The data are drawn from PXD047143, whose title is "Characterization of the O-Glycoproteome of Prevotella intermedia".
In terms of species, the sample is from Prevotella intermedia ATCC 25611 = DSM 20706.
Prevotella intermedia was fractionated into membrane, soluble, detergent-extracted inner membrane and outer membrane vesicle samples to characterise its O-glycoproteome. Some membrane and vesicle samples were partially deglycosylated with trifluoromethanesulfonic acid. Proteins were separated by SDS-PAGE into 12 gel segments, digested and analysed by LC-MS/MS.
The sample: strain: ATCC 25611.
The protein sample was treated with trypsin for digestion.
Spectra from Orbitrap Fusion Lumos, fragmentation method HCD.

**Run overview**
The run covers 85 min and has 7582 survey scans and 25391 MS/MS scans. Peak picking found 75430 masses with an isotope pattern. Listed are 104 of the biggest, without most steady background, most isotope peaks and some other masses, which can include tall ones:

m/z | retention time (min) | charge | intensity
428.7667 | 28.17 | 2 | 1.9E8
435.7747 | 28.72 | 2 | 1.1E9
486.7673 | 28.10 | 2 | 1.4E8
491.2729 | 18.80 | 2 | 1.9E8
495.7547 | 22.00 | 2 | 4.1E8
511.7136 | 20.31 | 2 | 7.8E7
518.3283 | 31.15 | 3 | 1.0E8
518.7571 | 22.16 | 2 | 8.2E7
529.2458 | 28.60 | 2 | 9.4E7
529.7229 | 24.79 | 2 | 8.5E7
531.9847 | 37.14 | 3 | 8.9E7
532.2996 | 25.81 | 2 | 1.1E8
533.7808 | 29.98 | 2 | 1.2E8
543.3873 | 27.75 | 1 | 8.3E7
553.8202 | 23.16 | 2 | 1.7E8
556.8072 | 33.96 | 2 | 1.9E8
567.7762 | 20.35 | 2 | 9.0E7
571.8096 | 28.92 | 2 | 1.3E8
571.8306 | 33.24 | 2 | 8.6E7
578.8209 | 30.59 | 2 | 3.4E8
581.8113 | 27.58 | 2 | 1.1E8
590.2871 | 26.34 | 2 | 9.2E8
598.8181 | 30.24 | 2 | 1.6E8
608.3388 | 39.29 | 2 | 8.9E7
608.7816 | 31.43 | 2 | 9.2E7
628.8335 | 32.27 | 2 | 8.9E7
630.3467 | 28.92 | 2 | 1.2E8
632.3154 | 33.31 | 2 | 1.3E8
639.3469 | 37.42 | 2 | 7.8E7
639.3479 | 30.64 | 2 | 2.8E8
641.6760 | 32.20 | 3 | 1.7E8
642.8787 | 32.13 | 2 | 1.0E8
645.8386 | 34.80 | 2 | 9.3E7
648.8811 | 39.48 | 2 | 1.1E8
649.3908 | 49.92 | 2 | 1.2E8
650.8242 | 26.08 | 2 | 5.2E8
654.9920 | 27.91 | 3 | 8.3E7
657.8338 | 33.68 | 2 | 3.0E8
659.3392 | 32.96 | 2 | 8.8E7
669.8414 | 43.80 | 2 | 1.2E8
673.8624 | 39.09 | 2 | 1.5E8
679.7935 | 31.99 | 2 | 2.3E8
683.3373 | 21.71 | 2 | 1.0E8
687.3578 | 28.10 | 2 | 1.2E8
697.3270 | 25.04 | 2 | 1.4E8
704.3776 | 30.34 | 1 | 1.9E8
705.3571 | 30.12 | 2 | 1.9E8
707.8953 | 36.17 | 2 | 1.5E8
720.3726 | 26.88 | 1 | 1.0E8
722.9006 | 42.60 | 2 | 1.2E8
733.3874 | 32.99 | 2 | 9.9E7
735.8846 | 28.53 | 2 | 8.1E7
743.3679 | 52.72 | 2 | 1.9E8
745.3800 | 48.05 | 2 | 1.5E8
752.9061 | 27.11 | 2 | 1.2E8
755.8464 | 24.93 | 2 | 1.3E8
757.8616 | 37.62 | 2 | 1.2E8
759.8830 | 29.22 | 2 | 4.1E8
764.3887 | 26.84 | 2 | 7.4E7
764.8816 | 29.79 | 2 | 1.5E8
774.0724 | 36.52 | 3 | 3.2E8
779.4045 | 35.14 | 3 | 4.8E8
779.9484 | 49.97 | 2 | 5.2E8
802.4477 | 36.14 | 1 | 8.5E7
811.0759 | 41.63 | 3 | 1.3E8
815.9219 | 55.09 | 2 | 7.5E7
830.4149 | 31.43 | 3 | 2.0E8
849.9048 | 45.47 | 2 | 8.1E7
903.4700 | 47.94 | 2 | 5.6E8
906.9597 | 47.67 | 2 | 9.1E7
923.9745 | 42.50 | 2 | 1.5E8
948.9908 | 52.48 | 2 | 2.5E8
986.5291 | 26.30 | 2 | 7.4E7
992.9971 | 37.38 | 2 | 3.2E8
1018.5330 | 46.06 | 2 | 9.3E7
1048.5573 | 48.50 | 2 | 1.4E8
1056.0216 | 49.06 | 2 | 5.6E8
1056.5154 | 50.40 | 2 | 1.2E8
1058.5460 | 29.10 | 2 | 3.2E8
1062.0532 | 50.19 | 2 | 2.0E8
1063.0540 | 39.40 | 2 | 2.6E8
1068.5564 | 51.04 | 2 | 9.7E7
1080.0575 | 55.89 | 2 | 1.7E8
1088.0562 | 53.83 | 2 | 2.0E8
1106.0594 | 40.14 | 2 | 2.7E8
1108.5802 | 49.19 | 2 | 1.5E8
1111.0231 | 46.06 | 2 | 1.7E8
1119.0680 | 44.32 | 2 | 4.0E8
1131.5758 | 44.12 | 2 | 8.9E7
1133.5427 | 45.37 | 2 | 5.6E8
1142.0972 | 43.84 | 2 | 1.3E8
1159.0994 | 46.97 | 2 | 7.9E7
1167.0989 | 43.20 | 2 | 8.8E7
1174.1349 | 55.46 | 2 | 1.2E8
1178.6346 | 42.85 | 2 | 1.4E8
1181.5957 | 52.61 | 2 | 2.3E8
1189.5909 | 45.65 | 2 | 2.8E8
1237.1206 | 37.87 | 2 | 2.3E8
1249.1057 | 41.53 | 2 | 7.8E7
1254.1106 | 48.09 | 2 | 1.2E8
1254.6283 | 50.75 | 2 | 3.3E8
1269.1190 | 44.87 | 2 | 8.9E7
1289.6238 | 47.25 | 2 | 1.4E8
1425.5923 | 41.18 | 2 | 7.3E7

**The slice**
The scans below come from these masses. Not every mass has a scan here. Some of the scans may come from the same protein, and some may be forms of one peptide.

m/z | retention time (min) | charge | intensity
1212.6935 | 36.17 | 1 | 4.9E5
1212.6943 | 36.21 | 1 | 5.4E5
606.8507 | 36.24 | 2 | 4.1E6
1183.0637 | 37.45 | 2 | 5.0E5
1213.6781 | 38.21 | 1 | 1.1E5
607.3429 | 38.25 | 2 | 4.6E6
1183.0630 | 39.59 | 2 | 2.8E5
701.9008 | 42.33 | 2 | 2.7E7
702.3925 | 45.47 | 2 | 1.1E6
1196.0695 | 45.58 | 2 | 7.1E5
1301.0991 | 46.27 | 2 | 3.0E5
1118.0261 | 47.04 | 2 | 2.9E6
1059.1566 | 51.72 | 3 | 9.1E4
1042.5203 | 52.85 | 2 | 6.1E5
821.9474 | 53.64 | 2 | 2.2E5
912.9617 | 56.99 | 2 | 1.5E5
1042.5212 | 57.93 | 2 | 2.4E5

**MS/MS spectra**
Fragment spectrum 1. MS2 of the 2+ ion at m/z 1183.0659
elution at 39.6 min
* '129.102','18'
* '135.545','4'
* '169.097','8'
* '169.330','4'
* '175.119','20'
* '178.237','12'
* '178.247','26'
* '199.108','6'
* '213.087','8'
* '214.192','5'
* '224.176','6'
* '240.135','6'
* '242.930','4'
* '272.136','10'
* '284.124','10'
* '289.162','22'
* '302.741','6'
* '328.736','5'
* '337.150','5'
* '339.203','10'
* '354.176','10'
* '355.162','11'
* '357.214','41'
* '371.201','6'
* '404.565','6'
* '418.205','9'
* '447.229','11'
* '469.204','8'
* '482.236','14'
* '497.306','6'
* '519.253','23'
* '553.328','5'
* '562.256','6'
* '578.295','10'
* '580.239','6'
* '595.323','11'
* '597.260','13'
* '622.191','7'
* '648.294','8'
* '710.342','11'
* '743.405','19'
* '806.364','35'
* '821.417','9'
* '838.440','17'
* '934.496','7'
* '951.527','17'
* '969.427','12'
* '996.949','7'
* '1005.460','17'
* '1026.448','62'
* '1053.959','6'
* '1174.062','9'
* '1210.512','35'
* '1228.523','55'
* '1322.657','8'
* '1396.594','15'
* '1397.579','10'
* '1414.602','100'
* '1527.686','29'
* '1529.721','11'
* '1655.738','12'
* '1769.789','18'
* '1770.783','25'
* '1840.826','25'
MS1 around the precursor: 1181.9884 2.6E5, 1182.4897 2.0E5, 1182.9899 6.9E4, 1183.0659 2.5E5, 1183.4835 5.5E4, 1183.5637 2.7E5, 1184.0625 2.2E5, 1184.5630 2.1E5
Suggested sequence: KIDPAANQIWW(+15.99)GYGTETENR (0.90)
From: Hemin-binding protein (CTM50_00230, A0A2D3NA98)
What each peak is: 169.097 is int. PA, 175.119 is y1+, 213.087 is int. DP, 214.192 is a2+, 224.176 is b2-H2O+, 240.135 is int. PAA, 272.136 is y2-NH3+, 284.124 is int. DPA, 289.162 is y2+, 339.203 is b3-H2O+, 354.176 is int. PAAN, 355.162 is int. DPAA, 357.214 is b3+, 418.205 is y3+, 482.236 is int. PAANQ, 519.253 is y4+, 595.323 is int. PAANQI, 648.294 is y5+, 806.364 is y7+, 821.417 is b8-NH3+, 838.440 is b8+, 934.496 is b9-NH3+, 951.527 is b9+, 969.427 is y8+, 1026.448 is y9+, 1053.959 is y18-NH3++, 1174.062 is precursor-H2O++, 1210.512 is y10-H2O+, 1228.523 is y10+, 1322.657 is b11-NH3+, 1396.594 is y11-H2O+, 1397.579 is y11-NH3+, 1414.602 is y11+, 1527.686 is y12+, 1655.738 is y13+, 1769.789 is y14+, 1770.783 is y14+ 13C, 1840.826 is y15+

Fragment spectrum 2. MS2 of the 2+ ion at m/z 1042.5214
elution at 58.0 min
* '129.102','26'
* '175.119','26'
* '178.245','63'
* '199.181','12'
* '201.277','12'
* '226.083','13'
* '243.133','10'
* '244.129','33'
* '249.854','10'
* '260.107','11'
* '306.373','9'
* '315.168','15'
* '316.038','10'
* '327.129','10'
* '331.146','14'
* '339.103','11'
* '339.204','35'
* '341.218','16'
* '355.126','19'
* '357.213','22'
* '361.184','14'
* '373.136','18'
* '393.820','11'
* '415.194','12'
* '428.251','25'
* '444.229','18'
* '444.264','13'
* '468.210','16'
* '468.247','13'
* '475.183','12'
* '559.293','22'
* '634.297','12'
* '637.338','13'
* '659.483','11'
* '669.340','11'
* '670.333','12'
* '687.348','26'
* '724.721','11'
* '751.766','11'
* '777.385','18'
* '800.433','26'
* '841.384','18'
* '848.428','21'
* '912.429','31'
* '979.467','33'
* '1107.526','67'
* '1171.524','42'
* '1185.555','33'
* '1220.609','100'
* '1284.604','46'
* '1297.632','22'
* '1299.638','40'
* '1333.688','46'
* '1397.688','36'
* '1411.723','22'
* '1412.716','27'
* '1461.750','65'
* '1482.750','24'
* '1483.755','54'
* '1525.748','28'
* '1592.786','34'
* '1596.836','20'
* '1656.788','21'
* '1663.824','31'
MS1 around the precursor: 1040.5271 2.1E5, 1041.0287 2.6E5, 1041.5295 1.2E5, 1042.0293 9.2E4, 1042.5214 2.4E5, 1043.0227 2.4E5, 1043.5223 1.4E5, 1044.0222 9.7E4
Suggested sequence: DKLAMQIIQMAGM(+15.99)YLGER (0.99)
From: DUF4840 domain-containing protein (CLI71_02015, A0A2A6EIA7)
What each peak is: 175.119 is y1+, 244.129 is b2+, 260.107 is int. MAG, 331.146 is int. AMQ, 339.204 is b3-H2O+, 357.213 is b3+, 361.184 is y3+, 428.251 is b4+, 444.229 is int. LAMQ, 444.264 is int. KLAM, 559.293 is b5+, 634.297 is y11-NH3++, 637.338 is y5+, 669.340 is b6-H2O+, 670.333 is b6-NH3+, 687.348 is b6+, 777.385 is y7-CH4SO+, 800.433 is b7+, 841.384 is y7+, 848.428 is y8-CH4SO+, 912.429 is y8+, 979.467 is y9-CH4SO+, 1107.526 is y10-CH4SO+, 1171.524 is y10+, 1220.609 is y11-CH4SO+, 1284.604 is y11+, 1333.688 is y12-CH4SO+, 1397.688 is y12+, 1461.750 is y13-CH4SO+, 1525.748 is y13+, 1592.786 is b14-H2O+, 1656.788 is y14+, 1663.824 is y15-CH4SO+

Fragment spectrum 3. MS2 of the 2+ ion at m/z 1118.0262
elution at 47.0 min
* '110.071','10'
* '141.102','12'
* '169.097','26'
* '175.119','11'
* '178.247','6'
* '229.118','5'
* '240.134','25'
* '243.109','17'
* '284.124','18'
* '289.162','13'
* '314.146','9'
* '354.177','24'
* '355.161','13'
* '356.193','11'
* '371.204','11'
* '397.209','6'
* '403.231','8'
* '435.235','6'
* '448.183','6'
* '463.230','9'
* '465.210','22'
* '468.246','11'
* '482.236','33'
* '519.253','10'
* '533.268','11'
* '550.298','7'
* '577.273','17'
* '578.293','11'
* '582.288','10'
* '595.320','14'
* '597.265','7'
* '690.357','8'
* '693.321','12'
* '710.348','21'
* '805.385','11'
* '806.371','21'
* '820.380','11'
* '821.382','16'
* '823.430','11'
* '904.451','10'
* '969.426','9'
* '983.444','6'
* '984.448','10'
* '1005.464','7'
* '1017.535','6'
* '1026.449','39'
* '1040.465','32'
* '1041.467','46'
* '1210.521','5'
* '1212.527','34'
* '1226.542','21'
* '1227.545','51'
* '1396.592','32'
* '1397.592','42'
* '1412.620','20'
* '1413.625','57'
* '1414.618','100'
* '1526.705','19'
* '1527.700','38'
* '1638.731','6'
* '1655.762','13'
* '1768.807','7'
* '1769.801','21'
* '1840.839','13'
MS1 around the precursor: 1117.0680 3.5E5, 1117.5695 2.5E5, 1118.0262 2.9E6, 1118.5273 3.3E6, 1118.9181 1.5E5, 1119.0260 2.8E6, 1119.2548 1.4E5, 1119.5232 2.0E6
Suggested sequence: IDPAANQIWWGYGTETE(+14.02)NR (0.40); else IDPAANQIWWGYGTE(+14.02)TENR (0.35); else anything else (0.25)
From: Hemin-binding protein (CTM50_00230, A0A2D3NA98), if the peptide is right
What each peak is for the leading candidate: 175.119 is y1+, 229.118 is b2+, 289.162 is y2+, 397.209 is b4+, 468.246 is b5+, 533.268 is y4+, 582.288 is b6+, 693.321 is b7-NH3+, 710.348 is b7+, 820.380 is y7+, 823.430 is b8+, 983.444 is y8+, 1040.465 is y9+, 1226.542 is y10+, 1412.620 is y11+

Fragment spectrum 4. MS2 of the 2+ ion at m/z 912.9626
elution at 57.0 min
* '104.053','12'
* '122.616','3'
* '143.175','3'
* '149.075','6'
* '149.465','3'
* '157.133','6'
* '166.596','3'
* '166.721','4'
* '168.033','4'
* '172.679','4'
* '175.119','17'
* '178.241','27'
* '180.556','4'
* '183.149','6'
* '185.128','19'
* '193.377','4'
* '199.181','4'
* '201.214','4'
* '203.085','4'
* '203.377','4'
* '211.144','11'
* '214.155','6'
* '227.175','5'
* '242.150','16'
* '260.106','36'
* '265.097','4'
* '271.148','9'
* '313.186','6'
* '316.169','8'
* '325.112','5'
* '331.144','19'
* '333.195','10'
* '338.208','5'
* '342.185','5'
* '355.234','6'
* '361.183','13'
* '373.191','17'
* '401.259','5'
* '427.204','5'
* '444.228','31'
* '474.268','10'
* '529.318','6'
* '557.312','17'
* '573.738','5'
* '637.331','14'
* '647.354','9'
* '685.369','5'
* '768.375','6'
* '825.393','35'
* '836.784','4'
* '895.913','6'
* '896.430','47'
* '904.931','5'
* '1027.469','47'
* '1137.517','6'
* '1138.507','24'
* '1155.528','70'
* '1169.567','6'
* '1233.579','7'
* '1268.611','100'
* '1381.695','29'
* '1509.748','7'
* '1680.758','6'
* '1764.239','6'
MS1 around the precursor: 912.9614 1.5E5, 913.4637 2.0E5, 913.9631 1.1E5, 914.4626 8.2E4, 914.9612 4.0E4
Relative to scan 2, the neutral mass is about 259.12 Da lighter. The peaks in common include scan 2's y1+, y3+ and y5+.
Suggested sequence: LAMQIIQMAGMYLGER (0.99)
From: DUF4840 domain-containing protein (CLI71_02015, A0A2A6EIA7)
What each peak is: 104.053 is M immonium, 157.133 is a2+, 175.119 is y1+, 185.128 is b2+, 199.181 is int. II-CO, 203.085 is int. AM, 214.155 is int. QI-CO, 227.175 is int. II, 242.150 is int. QI, 260.106 is int. MQ, 316.169 is b3+, 331.144 is int. AMQ, 355.234 is int. QII, 361.183 is y3+, 373.191 is int. MQI, 427.204 is b4-NH3+, 444.228 is b4+, 474.268 is y4+, 529.318 is a5+, 557.312 is b5+, 637.331 is y5+, 768.375 is y6+, 825.393 is y7+, 896.430 is y8+, 1027.469 is y9+, 1137.517 is y10-H2O+, 1138.507 is y10-NH3+, 1155.528 is y10+, 1268.611 is y11+, 1381.695 is y12+, 1509.748 is y13+

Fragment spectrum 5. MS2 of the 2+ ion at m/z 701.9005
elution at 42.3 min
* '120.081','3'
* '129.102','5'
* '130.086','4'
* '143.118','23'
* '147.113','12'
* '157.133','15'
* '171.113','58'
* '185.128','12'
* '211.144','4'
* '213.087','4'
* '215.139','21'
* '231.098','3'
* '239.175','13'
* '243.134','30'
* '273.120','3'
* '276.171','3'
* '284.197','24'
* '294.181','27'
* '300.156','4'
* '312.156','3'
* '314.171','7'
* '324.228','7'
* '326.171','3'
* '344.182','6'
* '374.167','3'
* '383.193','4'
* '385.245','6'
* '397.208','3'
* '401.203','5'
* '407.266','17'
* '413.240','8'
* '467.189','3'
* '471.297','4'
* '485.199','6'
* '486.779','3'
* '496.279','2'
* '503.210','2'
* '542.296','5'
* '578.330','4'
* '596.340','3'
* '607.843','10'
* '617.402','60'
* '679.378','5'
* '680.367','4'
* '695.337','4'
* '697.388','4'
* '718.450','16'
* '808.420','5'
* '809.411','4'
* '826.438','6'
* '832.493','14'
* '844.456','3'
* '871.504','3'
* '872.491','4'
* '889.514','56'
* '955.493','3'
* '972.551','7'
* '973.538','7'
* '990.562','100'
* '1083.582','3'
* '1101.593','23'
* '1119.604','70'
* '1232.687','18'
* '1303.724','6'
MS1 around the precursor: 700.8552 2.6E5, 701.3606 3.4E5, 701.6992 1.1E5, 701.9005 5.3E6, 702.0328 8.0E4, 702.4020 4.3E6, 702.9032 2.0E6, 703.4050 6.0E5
Suggested sequence: VAIETGNTPLLFK (0.99)
From: DUF4840 domain-containing protein (CLI71_02015, A0A2A6EIA7)
What each peak is: 120.081 is F immonium, 129.102 is y1-H2O+, 130.086 is y1-NH3+, 143.118 is a2+, 147.113 is y1+, 157.133 is int. AI-CO, 171.113 is b2+, 185.128 is int. AI, 211.144 is int. PL, 213.087 is int. ET-H2O, 215.139 is int. IE-CO, 231.098 is int. ET, 243.134 is int. IE, 273.120 is int. TGN, 276.171 is y2-H2O+, 284.197 is b3+, 294.181 is y2+, 314.171 is int. AIE, 324.228 is int. PLL, 326.171 is int. IET-H2O, 344.182 is int. IET, 374.167 is int. TGNT, 385.245 is a4+, 401.203 is int. IETG, 407.266 is y3+, 413.240 is b4+, 471.297 is int. PLLF, 486.779 is y9-H2O++, 496.279 is b5-H2O+, 607.843 is y11-H2O++, 617.402 is y5+, 718.450 is y6+, 832.493 is y7+, 871.504 is y8-H2O+, 872.491 is y8-NH3+, 889.514 is y8+, 972.551 is y9-H2O+, 973.538 is y9-NH3+, 990.562 is y9+, 1101.593 is y10-H2O+, 1119.604 is y10+, 1232.687 is y11+, 1303.724 is y12+

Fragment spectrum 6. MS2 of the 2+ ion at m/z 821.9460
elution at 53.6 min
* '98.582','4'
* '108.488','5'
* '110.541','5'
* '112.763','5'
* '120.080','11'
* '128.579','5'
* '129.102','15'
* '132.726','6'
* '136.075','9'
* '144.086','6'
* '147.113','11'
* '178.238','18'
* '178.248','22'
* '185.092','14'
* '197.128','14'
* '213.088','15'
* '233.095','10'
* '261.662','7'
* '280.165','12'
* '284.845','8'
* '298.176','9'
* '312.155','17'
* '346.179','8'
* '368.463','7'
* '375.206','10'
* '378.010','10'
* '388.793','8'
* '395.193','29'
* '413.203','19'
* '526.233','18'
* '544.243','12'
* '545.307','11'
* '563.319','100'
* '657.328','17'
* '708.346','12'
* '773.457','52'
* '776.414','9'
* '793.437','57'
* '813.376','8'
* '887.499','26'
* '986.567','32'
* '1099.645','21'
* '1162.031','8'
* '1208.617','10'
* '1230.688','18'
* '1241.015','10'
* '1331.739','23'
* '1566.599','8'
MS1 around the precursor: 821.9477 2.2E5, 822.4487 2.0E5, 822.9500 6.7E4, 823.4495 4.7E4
Suggested sequence: DPVTMLVNPLPATFK (0.99)
From: DUF4840 domain-containing protein (CLI71_02015, A0A2A6EIA7)
What each peak is: 120.080 is F immonium, 129.102 is y1-H2O+, 147.113 is y1+, 185.092 is a2+, 197.128 is int. PV, 213.088 is b2+, 233.095 is int. TM, 280.165 is int. PVT-H2O, 298.176 is int. PVT, 312.155 is b3+, 346.179 is int. TML, 395.193 is b4-H2O+, 413.203 is b4+, 526.233 is b5-H2O+, 544.243 is b5+, 545.307 is y5-H2O+, 563.319 is y5+, 657.328 is b6+, 773.457 is y7+, 887.499 is y8+, 986.567 is y9+, 1099.645 is y10+, 1230.688 is y11+, 1331.739 is y12+

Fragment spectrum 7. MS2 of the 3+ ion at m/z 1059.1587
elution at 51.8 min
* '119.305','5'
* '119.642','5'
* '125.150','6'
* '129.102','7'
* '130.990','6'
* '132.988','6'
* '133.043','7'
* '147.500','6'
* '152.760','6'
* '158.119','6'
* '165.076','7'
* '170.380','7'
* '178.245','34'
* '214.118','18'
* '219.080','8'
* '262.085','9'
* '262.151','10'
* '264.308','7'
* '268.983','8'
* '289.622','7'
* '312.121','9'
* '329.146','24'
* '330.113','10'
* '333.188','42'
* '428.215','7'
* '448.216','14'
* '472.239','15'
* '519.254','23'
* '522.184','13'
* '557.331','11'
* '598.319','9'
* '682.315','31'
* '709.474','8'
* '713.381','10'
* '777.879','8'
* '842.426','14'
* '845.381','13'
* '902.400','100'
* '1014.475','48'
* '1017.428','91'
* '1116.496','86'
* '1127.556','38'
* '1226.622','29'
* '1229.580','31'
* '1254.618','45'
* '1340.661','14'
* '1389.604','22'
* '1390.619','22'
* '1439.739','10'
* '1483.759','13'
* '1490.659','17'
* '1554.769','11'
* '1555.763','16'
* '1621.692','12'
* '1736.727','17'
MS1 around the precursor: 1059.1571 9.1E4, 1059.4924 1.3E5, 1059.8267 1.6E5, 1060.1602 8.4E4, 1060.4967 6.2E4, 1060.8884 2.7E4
Suggested sequence: KEDVLQEGDIVNVDMTC(+57.02)IVDGYYADASR (0.99)
From: Methionine aminopeptidase (map, A0A2A6ECI9)
What each peak is: 133.043 is C(cam) immonium, 214.118 is int. VN, 262.085 is int. TC(+57.02), 262.151 is y2+, 329.146 is int. NVD, 333.188 is y3+, 428.215 is int. LQEG, 448.216 is y4+, 472.239 is b4+, 519.254 is y5+, 682.315 is y6+, 713.381 is b6+, 777.879 is b14++, 842.426 is b7+, 845.381 is y7+, 902.400 is y8+, 1014.475 is b9+, 1017.428 is y9+, 1116.496 is y10+, 1127.556 is b10+, 1226.622 is b11+, 1229.580 is y11+, 1340.661 is b12+, 1389.604 is y12+, 1390.619 is y12+ 13C, 1439.739 is b13+, 1490.659 is y13+, 1554.769 is b14+, 1555.763 is b14+ 13C, 1621.692 is y14+, 1736.727 is y15+

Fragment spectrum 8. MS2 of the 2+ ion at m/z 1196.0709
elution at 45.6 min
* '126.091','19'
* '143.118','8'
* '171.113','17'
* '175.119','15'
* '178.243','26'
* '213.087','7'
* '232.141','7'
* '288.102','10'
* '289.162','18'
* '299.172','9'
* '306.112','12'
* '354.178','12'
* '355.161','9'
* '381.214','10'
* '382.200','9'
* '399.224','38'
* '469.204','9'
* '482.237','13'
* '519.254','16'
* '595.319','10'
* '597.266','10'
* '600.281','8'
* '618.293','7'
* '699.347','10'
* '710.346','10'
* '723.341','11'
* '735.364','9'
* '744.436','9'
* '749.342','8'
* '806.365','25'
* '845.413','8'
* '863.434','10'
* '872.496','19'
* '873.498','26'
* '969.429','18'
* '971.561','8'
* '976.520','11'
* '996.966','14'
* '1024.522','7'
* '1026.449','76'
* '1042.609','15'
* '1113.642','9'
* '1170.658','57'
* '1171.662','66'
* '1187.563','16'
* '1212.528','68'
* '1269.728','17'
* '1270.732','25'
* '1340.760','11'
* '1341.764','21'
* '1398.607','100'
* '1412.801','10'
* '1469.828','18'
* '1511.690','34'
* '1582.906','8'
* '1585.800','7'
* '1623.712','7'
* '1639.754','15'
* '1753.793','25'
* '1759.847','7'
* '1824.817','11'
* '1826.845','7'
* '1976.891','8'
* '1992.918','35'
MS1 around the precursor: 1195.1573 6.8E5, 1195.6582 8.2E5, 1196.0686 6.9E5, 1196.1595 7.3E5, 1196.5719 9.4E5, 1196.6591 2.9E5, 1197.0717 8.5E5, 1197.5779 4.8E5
Against scan 1, this peptide measures about 26.01 Da heavier. Recurring here: scan 1's y1+, y2+, y4+, y7+, y8+ and y9+.
Suggested sequence: (+42.01)-KIDPAANQIWWGYGTETENR (0.90)
From: Hemin-binding protein (CTM50_00230, A0A2D3NA98)
What each peak is: 143.118 is a1+, 171.113 is b1+, 175.119 is y1+, 213.087 is int. DP, 289.162 is y2+, 354.178 is int. PAAN, 355.161 is int. DPAA, 381.214 is b3-H2O+, 382.200 is b3-NH3+, 399.224 is b3+, 482.237 is int. PAANQ, 519.254 is y4+, 595.319 is int. PAANQI, 735.364 is b7-NH3+, 749.342 is y6+, 806.365 is y7+, 863.434 is b8-NH3+, 969.429 is y8+, 996.966 is y17++, 1026.449 is y9+, 1187.563 is precursor-NH3++, 1212.528 is y10+, 1398.607 is y11+, 1511.690 is y12+, 1639.754 is y13+, 1753.793 is y14+, 1824.817 is y15+, 1992.918 is y17+

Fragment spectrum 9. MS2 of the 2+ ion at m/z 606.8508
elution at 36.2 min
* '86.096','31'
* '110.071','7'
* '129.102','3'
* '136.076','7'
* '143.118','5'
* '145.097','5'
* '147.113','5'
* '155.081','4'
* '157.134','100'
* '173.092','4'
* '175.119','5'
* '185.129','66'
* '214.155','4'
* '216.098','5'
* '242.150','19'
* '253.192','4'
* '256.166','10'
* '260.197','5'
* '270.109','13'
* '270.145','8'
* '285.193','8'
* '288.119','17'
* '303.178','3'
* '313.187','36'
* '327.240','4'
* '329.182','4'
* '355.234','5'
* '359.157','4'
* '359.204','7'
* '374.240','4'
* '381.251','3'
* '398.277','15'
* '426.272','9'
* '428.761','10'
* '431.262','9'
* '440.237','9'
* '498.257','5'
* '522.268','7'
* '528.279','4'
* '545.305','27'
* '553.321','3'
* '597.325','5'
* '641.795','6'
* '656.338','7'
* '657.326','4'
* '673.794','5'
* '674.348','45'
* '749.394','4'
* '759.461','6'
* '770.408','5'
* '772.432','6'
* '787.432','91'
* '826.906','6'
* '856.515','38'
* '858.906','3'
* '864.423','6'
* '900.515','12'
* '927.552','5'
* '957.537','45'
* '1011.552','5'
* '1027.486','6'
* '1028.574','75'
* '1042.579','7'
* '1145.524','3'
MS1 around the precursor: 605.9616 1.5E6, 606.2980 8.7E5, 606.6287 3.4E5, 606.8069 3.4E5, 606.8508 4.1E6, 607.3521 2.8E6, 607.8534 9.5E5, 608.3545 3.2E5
Suggested sequence: AIAGILENGNLK (0.99)
From: DUF4840 domain-containing protein (CLI71_02015, A0A2A6EIA7)
What each peak is: 86.096 is L/I immonium, 129.102 is y1-H2O+, 147.113 is y1+, 157.134 is a2+, 185.129 is b2+, 242.150 is int. IAG, 256.166 is b3+, 260.197 is y2+, 285.193 is a4+, 313.187 is b4+, 355.234 is int. IAGI, 374.240 is y3+, 398.277 is a5+, 426.272 is b5+, 431.262 is y4+, 528.279 is y5-NH3+, 545.305 is y5+, 656.338 is y6-H2O+, 657.326 is y6-NH3+, 674.348 is y6+, 770.408 is y7-NH3+, 787.432 is y7+, 900.515 is y8+, 957.537 is y9+, 1011.552 is y10-NH3+, 1028.574 is y10+

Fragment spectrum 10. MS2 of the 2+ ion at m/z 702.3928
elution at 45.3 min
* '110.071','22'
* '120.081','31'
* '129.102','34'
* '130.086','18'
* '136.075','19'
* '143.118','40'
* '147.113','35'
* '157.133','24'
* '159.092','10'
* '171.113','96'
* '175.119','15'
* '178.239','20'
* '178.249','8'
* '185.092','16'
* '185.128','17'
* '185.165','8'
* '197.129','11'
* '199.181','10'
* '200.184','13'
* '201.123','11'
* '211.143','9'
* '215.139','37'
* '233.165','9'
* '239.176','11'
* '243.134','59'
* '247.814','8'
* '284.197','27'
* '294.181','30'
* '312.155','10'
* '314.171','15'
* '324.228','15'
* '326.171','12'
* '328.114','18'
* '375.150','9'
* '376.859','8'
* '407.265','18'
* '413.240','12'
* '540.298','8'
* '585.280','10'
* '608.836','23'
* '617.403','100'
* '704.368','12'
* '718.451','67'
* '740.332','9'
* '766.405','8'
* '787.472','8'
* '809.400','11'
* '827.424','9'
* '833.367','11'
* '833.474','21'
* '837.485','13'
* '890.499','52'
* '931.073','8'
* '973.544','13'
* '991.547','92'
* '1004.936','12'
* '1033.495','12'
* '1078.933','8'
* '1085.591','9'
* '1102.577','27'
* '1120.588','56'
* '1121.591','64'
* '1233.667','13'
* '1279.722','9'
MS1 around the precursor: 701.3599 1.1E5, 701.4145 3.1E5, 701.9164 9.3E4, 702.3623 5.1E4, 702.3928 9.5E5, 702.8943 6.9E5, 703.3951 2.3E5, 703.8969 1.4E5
Against scan 5, this peptide measures about 0.98 Da heavier. Shared peaks include scan 5's b2+, b3+, b4+, y1+, y2+, y3+, y5+ and y6+. Shifted by that mass: that scan's y7+ to 833.474, y8+ to 890.499, y9+ to 991.547, y10+ to 1120.588, y11+ to 1233.667.
Suggested sequence: VAIETGN(+0.98)TPLLFK (0.99)
From: DUF4840 domain-containing protein (CLI71_02015, A0A2A6EIA7)
What each peak is: 120.081 is F immonium, 129.102 is y1-H2O+, 130.086 is y1-NH3+, 143.118 is a2+, 147.113 is y1+, 157.133 is int. AI-CO, 171.113 is b2+, 185.128 is int. AI, 211.143 is int. PL, 215.139 is int. IE-CO, 243.134 is int. IE, 284.197 is b3+, 294.181 is y2+, 314.171 is int. AIE, 324.228 is int. PLL, 375.150 is int. TGN(+0.98)T, 407.265 is y3+, 413.240 is b4+, 617.403 is y5+, 718.451 is y6+, 833.474 is y7+, 890.499 is y8+, 973.544 is y9-H2O+, 991.547 is y9+, 1102.577 is y10-H2O+, 1120.588 is y10+, 1121.591 is y10+ 13C, 1233.667 is y11+

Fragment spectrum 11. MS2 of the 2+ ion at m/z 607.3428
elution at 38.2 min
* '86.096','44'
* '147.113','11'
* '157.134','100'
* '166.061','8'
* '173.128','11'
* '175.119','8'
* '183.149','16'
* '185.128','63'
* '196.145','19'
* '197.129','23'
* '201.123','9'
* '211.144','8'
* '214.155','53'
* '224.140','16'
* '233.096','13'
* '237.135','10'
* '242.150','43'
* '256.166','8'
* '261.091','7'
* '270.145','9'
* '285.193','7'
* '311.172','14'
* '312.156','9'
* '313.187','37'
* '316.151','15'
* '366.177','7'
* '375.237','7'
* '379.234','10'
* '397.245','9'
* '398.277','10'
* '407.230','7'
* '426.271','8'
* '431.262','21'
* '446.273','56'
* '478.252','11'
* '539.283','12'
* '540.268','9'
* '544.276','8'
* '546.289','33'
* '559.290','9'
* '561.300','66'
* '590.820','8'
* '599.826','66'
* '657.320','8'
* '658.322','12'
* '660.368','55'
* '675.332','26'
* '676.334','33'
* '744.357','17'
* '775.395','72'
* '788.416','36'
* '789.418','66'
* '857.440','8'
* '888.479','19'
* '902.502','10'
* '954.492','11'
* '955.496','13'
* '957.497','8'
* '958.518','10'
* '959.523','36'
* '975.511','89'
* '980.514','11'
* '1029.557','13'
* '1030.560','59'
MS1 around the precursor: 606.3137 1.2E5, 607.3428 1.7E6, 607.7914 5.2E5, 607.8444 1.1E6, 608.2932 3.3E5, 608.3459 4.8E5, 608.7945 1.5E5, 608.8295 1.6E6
Relative to scan 9, this peptide measures about 0.98 Da heavier. Recurring here: that scan's b2+, b3+, b4+, b5+, y1+ and y4+. Shifted by that mass: scan 9's y5+ to 546.289, y6+ to 675.332, y7+ to 788.416, y9+ to 958.518, y10+ to 1029.557.
Suggested sequence: AIAGILEN(+0.98)GNLK (0.99)
From: DUF4840 domain-containing protein (CLI71_02015, A0A2A6EIA7)
What each peak is: 86.096 is L/I immonium, 147.113 is y1+, 157.134 is a2+, 185.128 is b2+, 242.150 is int. IAG, 256.166 is b3+, 285.193 is a4+, 313.187 is b4+, 398.277 is a5+, 426.271 is b5+, 431.262 is y4+, 546.289 is y5+, 657.320 is y6-H2O+, 675.332 is y6+, 788.416 is y7+, 954.492 is b10+, 955.496 is b10+ 13C, 958.518 is y9+, 1029.557 is y10+

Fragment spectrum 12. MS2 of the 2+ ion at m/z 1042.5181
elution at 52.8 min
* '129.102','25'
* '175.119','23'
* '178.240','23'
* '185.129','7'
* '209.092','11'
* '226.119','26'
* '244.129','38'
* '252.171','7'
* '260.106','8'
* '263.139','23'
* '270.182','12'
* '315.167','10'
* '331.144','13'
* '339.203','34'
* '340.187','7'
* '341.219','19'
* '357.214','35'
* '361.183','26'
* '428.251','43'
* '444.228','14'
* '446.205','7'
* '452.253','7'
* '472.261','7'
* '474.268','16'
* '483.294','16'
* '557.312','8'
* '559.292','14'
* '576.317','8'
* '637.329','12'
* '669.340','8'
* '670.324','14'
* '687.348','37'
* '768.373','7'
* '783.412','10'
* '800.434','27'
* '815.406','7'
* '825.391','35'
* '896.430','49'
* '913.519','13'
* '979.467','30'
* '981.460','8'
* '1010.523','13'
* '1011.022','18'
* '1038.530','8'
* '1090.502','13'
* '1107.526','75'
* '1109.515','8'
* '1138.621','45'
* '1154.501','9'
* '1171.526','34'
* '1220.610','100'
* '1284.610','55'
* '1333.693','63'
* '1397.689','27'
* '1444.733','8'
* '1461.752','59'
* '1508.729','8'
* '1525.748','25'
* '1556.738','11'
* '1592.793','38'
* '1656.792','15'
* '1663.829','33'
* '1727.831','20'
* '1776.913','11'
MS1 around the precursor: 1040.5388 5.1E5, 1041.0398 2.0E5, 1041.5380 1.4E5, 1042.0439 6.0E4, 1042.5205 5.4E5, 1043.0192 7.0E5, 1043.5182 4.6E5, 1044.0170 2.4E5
Same precursor as scan 2, but 5 min earlier. A modification may sit on another residue here, which would move the fragments between the two sites. Shared peaks include that scan's y1+, y3+, y5+, y10+, y11+, y12+, y13+ and y14+.
Suggested sequence: DKLAMQIIQM(+15.99)AGMYLGER (0.99)
From: DUF4840 domain-containing protein (CLI71_02015, A0A2A6EIA7)
What each peak is: 175.119 is y1+, 185.129 is int. LA, 226.119 is b2-H2O+, 244.129 is b2+, 260.106 is int. MQ, 331.144 is int. AMQ, 339.203 is b3-H2O+, 340.187 is b3-NH3+, 357.214 is b3+, 361.183 is y3+, 428.251 is b4+, 444.228 is int. LAMQ, 474.268 is y4+, 483.294 is int. QIIQ, 559.292 is b5+, 637.329 is y5+, 669.340 is b6-H2O+, 670.324 is b6-NH3+, 687.348 is b6+, 768.373 is y6+, 783.412 is b7-NH3+, 800.434 is b7+, 825.391 is y7+, 896.430 is y8+, 913.519 is b8+, 979.467 is y9-CH4SO+, 1010.523 is precursor-CH4SO++, 1011.022 is precursor-CH4SO++ 13C, 1107.526 is y10-CH4SO+, 1154.501 is y10-NH3+, 1171.526 is y10+, 1220.610 is y11-CH4SO+, 1284.610 is y11+, 1333.693 is y12-CH4SO+, 1397.689 is y12+, 1461.752 is y13-CH4SO+, 1508.729 is y13-NH3+, 1525.748 is y13+, 1592.793 is y14-CH4SO+, 1656.792 is y14+, 1663.829 is y15-CH4SO+, 1727.831 is y15+, 1776.913 is y16-CH4SO+

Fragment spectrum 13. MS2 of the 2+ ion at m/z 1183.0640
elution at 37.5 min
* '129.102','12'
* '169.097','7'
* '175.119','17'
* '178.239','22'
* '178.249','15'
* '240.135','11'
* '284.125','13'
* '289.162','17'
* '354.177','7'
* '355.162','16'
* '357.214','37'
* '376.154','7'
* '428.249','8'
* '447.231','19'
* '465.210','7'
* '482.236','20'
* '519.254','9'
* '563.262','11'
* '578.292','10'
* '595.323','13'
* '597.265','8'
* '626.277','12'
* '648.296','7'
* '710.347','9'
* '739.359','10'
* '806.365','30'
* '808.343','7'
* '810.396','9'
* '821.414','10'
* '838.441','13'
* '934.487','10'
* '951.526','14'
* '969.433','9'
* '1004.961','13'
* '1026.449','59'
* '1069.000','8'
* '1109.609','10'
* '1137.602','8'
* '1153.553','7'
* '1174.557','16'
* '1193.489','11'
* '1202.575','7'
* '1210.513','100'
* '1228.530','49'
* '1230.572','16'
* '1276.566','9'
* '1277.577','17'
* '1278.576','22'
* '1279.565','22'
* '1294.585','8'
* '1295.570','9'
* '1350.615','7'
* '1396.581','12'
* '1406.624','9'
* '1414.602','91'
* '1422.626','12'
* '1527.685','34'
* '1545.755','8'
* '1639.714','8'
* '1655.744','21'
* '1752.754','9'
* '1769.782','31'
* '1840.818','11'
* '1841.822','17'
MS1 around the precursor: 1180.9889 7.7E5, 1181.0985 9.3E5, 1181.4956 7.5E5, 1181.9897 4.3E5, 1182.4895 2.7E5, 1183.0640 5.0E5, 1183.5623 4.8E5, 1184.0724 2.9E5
The same precursor as scan 1, but 2 min earlier. The peaks in common include scan 1's y8+, y9+, y10+, y11+, y12+, y13+, y14+ and y15+.
Suggested sequence: KIDPAANQIWW(+15.99)GYGTETENR (0.90)
From: Hemin-binding protein (CTM50_00230, A0A2D3NA98)
What each peak is: 169.097 is int. PA, 175.119 is y1+, 240.135 is int. PAA, 284.125 is int. DPA, 289.162 is y2+, 354.177 is int. PAAN, 355.162 is int. DPAA, 357.214 is b3+, 482.236 is int. PAANQ, 519.254 is y4+, 595.323 is int. PAANQI, 648.296 is y5+, 806.365 is y7+, 821.414 is b8-NH3+, 838.441 is b8+, 951.526 is b9+, 969.433 is y8+, 1004.961 is y17++, 1026.449 is y9+, 1109.609 is a10+, 1137.602 is b10+, 1174.557 is precursor-NH3++, 1210.513 is y10-H2O+, 1228.530 is y10+, 1396.581 is y11-H2O+, 1414.602 is y11+, 1527.685 is y12+, 1655.744 is y13+, 1752.754 is y14-NH3+, 1769.782 is y14+, 1840.818 is y15+, 1841.822 is y15+ 13C

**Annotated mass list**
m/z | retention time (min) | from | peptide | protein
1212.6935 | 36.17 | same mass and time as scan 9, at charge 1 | AIAGILENGNLK | DUF4840 domain-containing protein (A0A2A6EIA7)
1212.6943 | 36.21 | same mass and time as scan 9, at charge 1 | AIAGILENGNLK | DUF4840 domain-containing protein (A0A2A6EIA7)
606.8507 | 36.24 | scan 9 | AIAGILENGNLK | DUF4840 domain-containing protein (A0A2A6EIA7)
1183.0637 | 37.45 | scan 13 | KIDPAANQIWW(+15.99)GYGTETENR | Hemin-binding protein (A0A2D3NA98)
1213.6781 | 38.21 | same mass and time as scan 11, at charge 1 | AIAGILEN(+0.98)GNLK | DUF4840 domain-containing protein (A0A2A6EIA7)
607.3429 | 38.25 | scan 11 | AIAGILEN(+0.98)GNLK | DUF4840 domain-containing protein (A0A2A6EIA7)
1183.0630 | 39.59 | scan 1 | KIDPAANQIWW(+15.99)GYGTETENR | Hemin-binding protein (A0A2D3NA98)
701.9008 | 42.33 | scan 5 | VAIETGNTPLLFK | DUF4840 domain-containing protein (A0A2A6EIA7)
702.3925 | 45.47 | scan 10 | VAIETGN(+0.98)TPLLFK | DUF4840 domain-containing protein (A0A2A6EIA7)
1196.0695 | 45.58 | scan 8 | (+42.01)-KIDPAANQIWWGYGTETENR | Hemin-binding protein (A0A2D3NA98)
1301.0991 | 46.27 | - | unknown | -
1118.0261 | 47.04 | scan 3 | IDPAANQIWWGYGTETE(+14.02)NR (only a guess) | Hemin-binding protein (A0A2D3NA98), if the peptide is right
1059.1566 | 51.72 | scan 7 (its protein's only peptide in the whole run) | KEDVLQEGDIVNVDMTC(+57.02)IVDGYYADASR | map (rests on one peptide)
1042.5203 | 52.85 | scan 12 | DKLAMQIIQM(+15.99)AGMYLGER | DUF4840 domain-containing protein (A0A2A6EIA7)
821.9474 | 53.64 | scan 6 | DPVTMLVNPLPATFK | DUF4840 domain-containing protein (A0A2A6EIA7)
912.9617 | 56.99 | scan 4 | LAMQIIQMAGMYLGER | DUF4840 domain-containing protein (A0A2A6EIA7)
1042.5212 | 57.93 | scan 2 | DKLAMQIIQMAGM(+15.99)YLGER | DUF4840 domain-containing protein (A0A2A6EIA7)

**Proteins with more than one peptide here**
- Scans 2, 4, 5, 6, 9, 10, 11 and 12: 5 peptides of DUF4840 domain-containing protein (CLI71_02015, A0A2A6EIA7). These scans cover residues 91-102, 123-137, 166-183 and 185-197 of its 200 residues.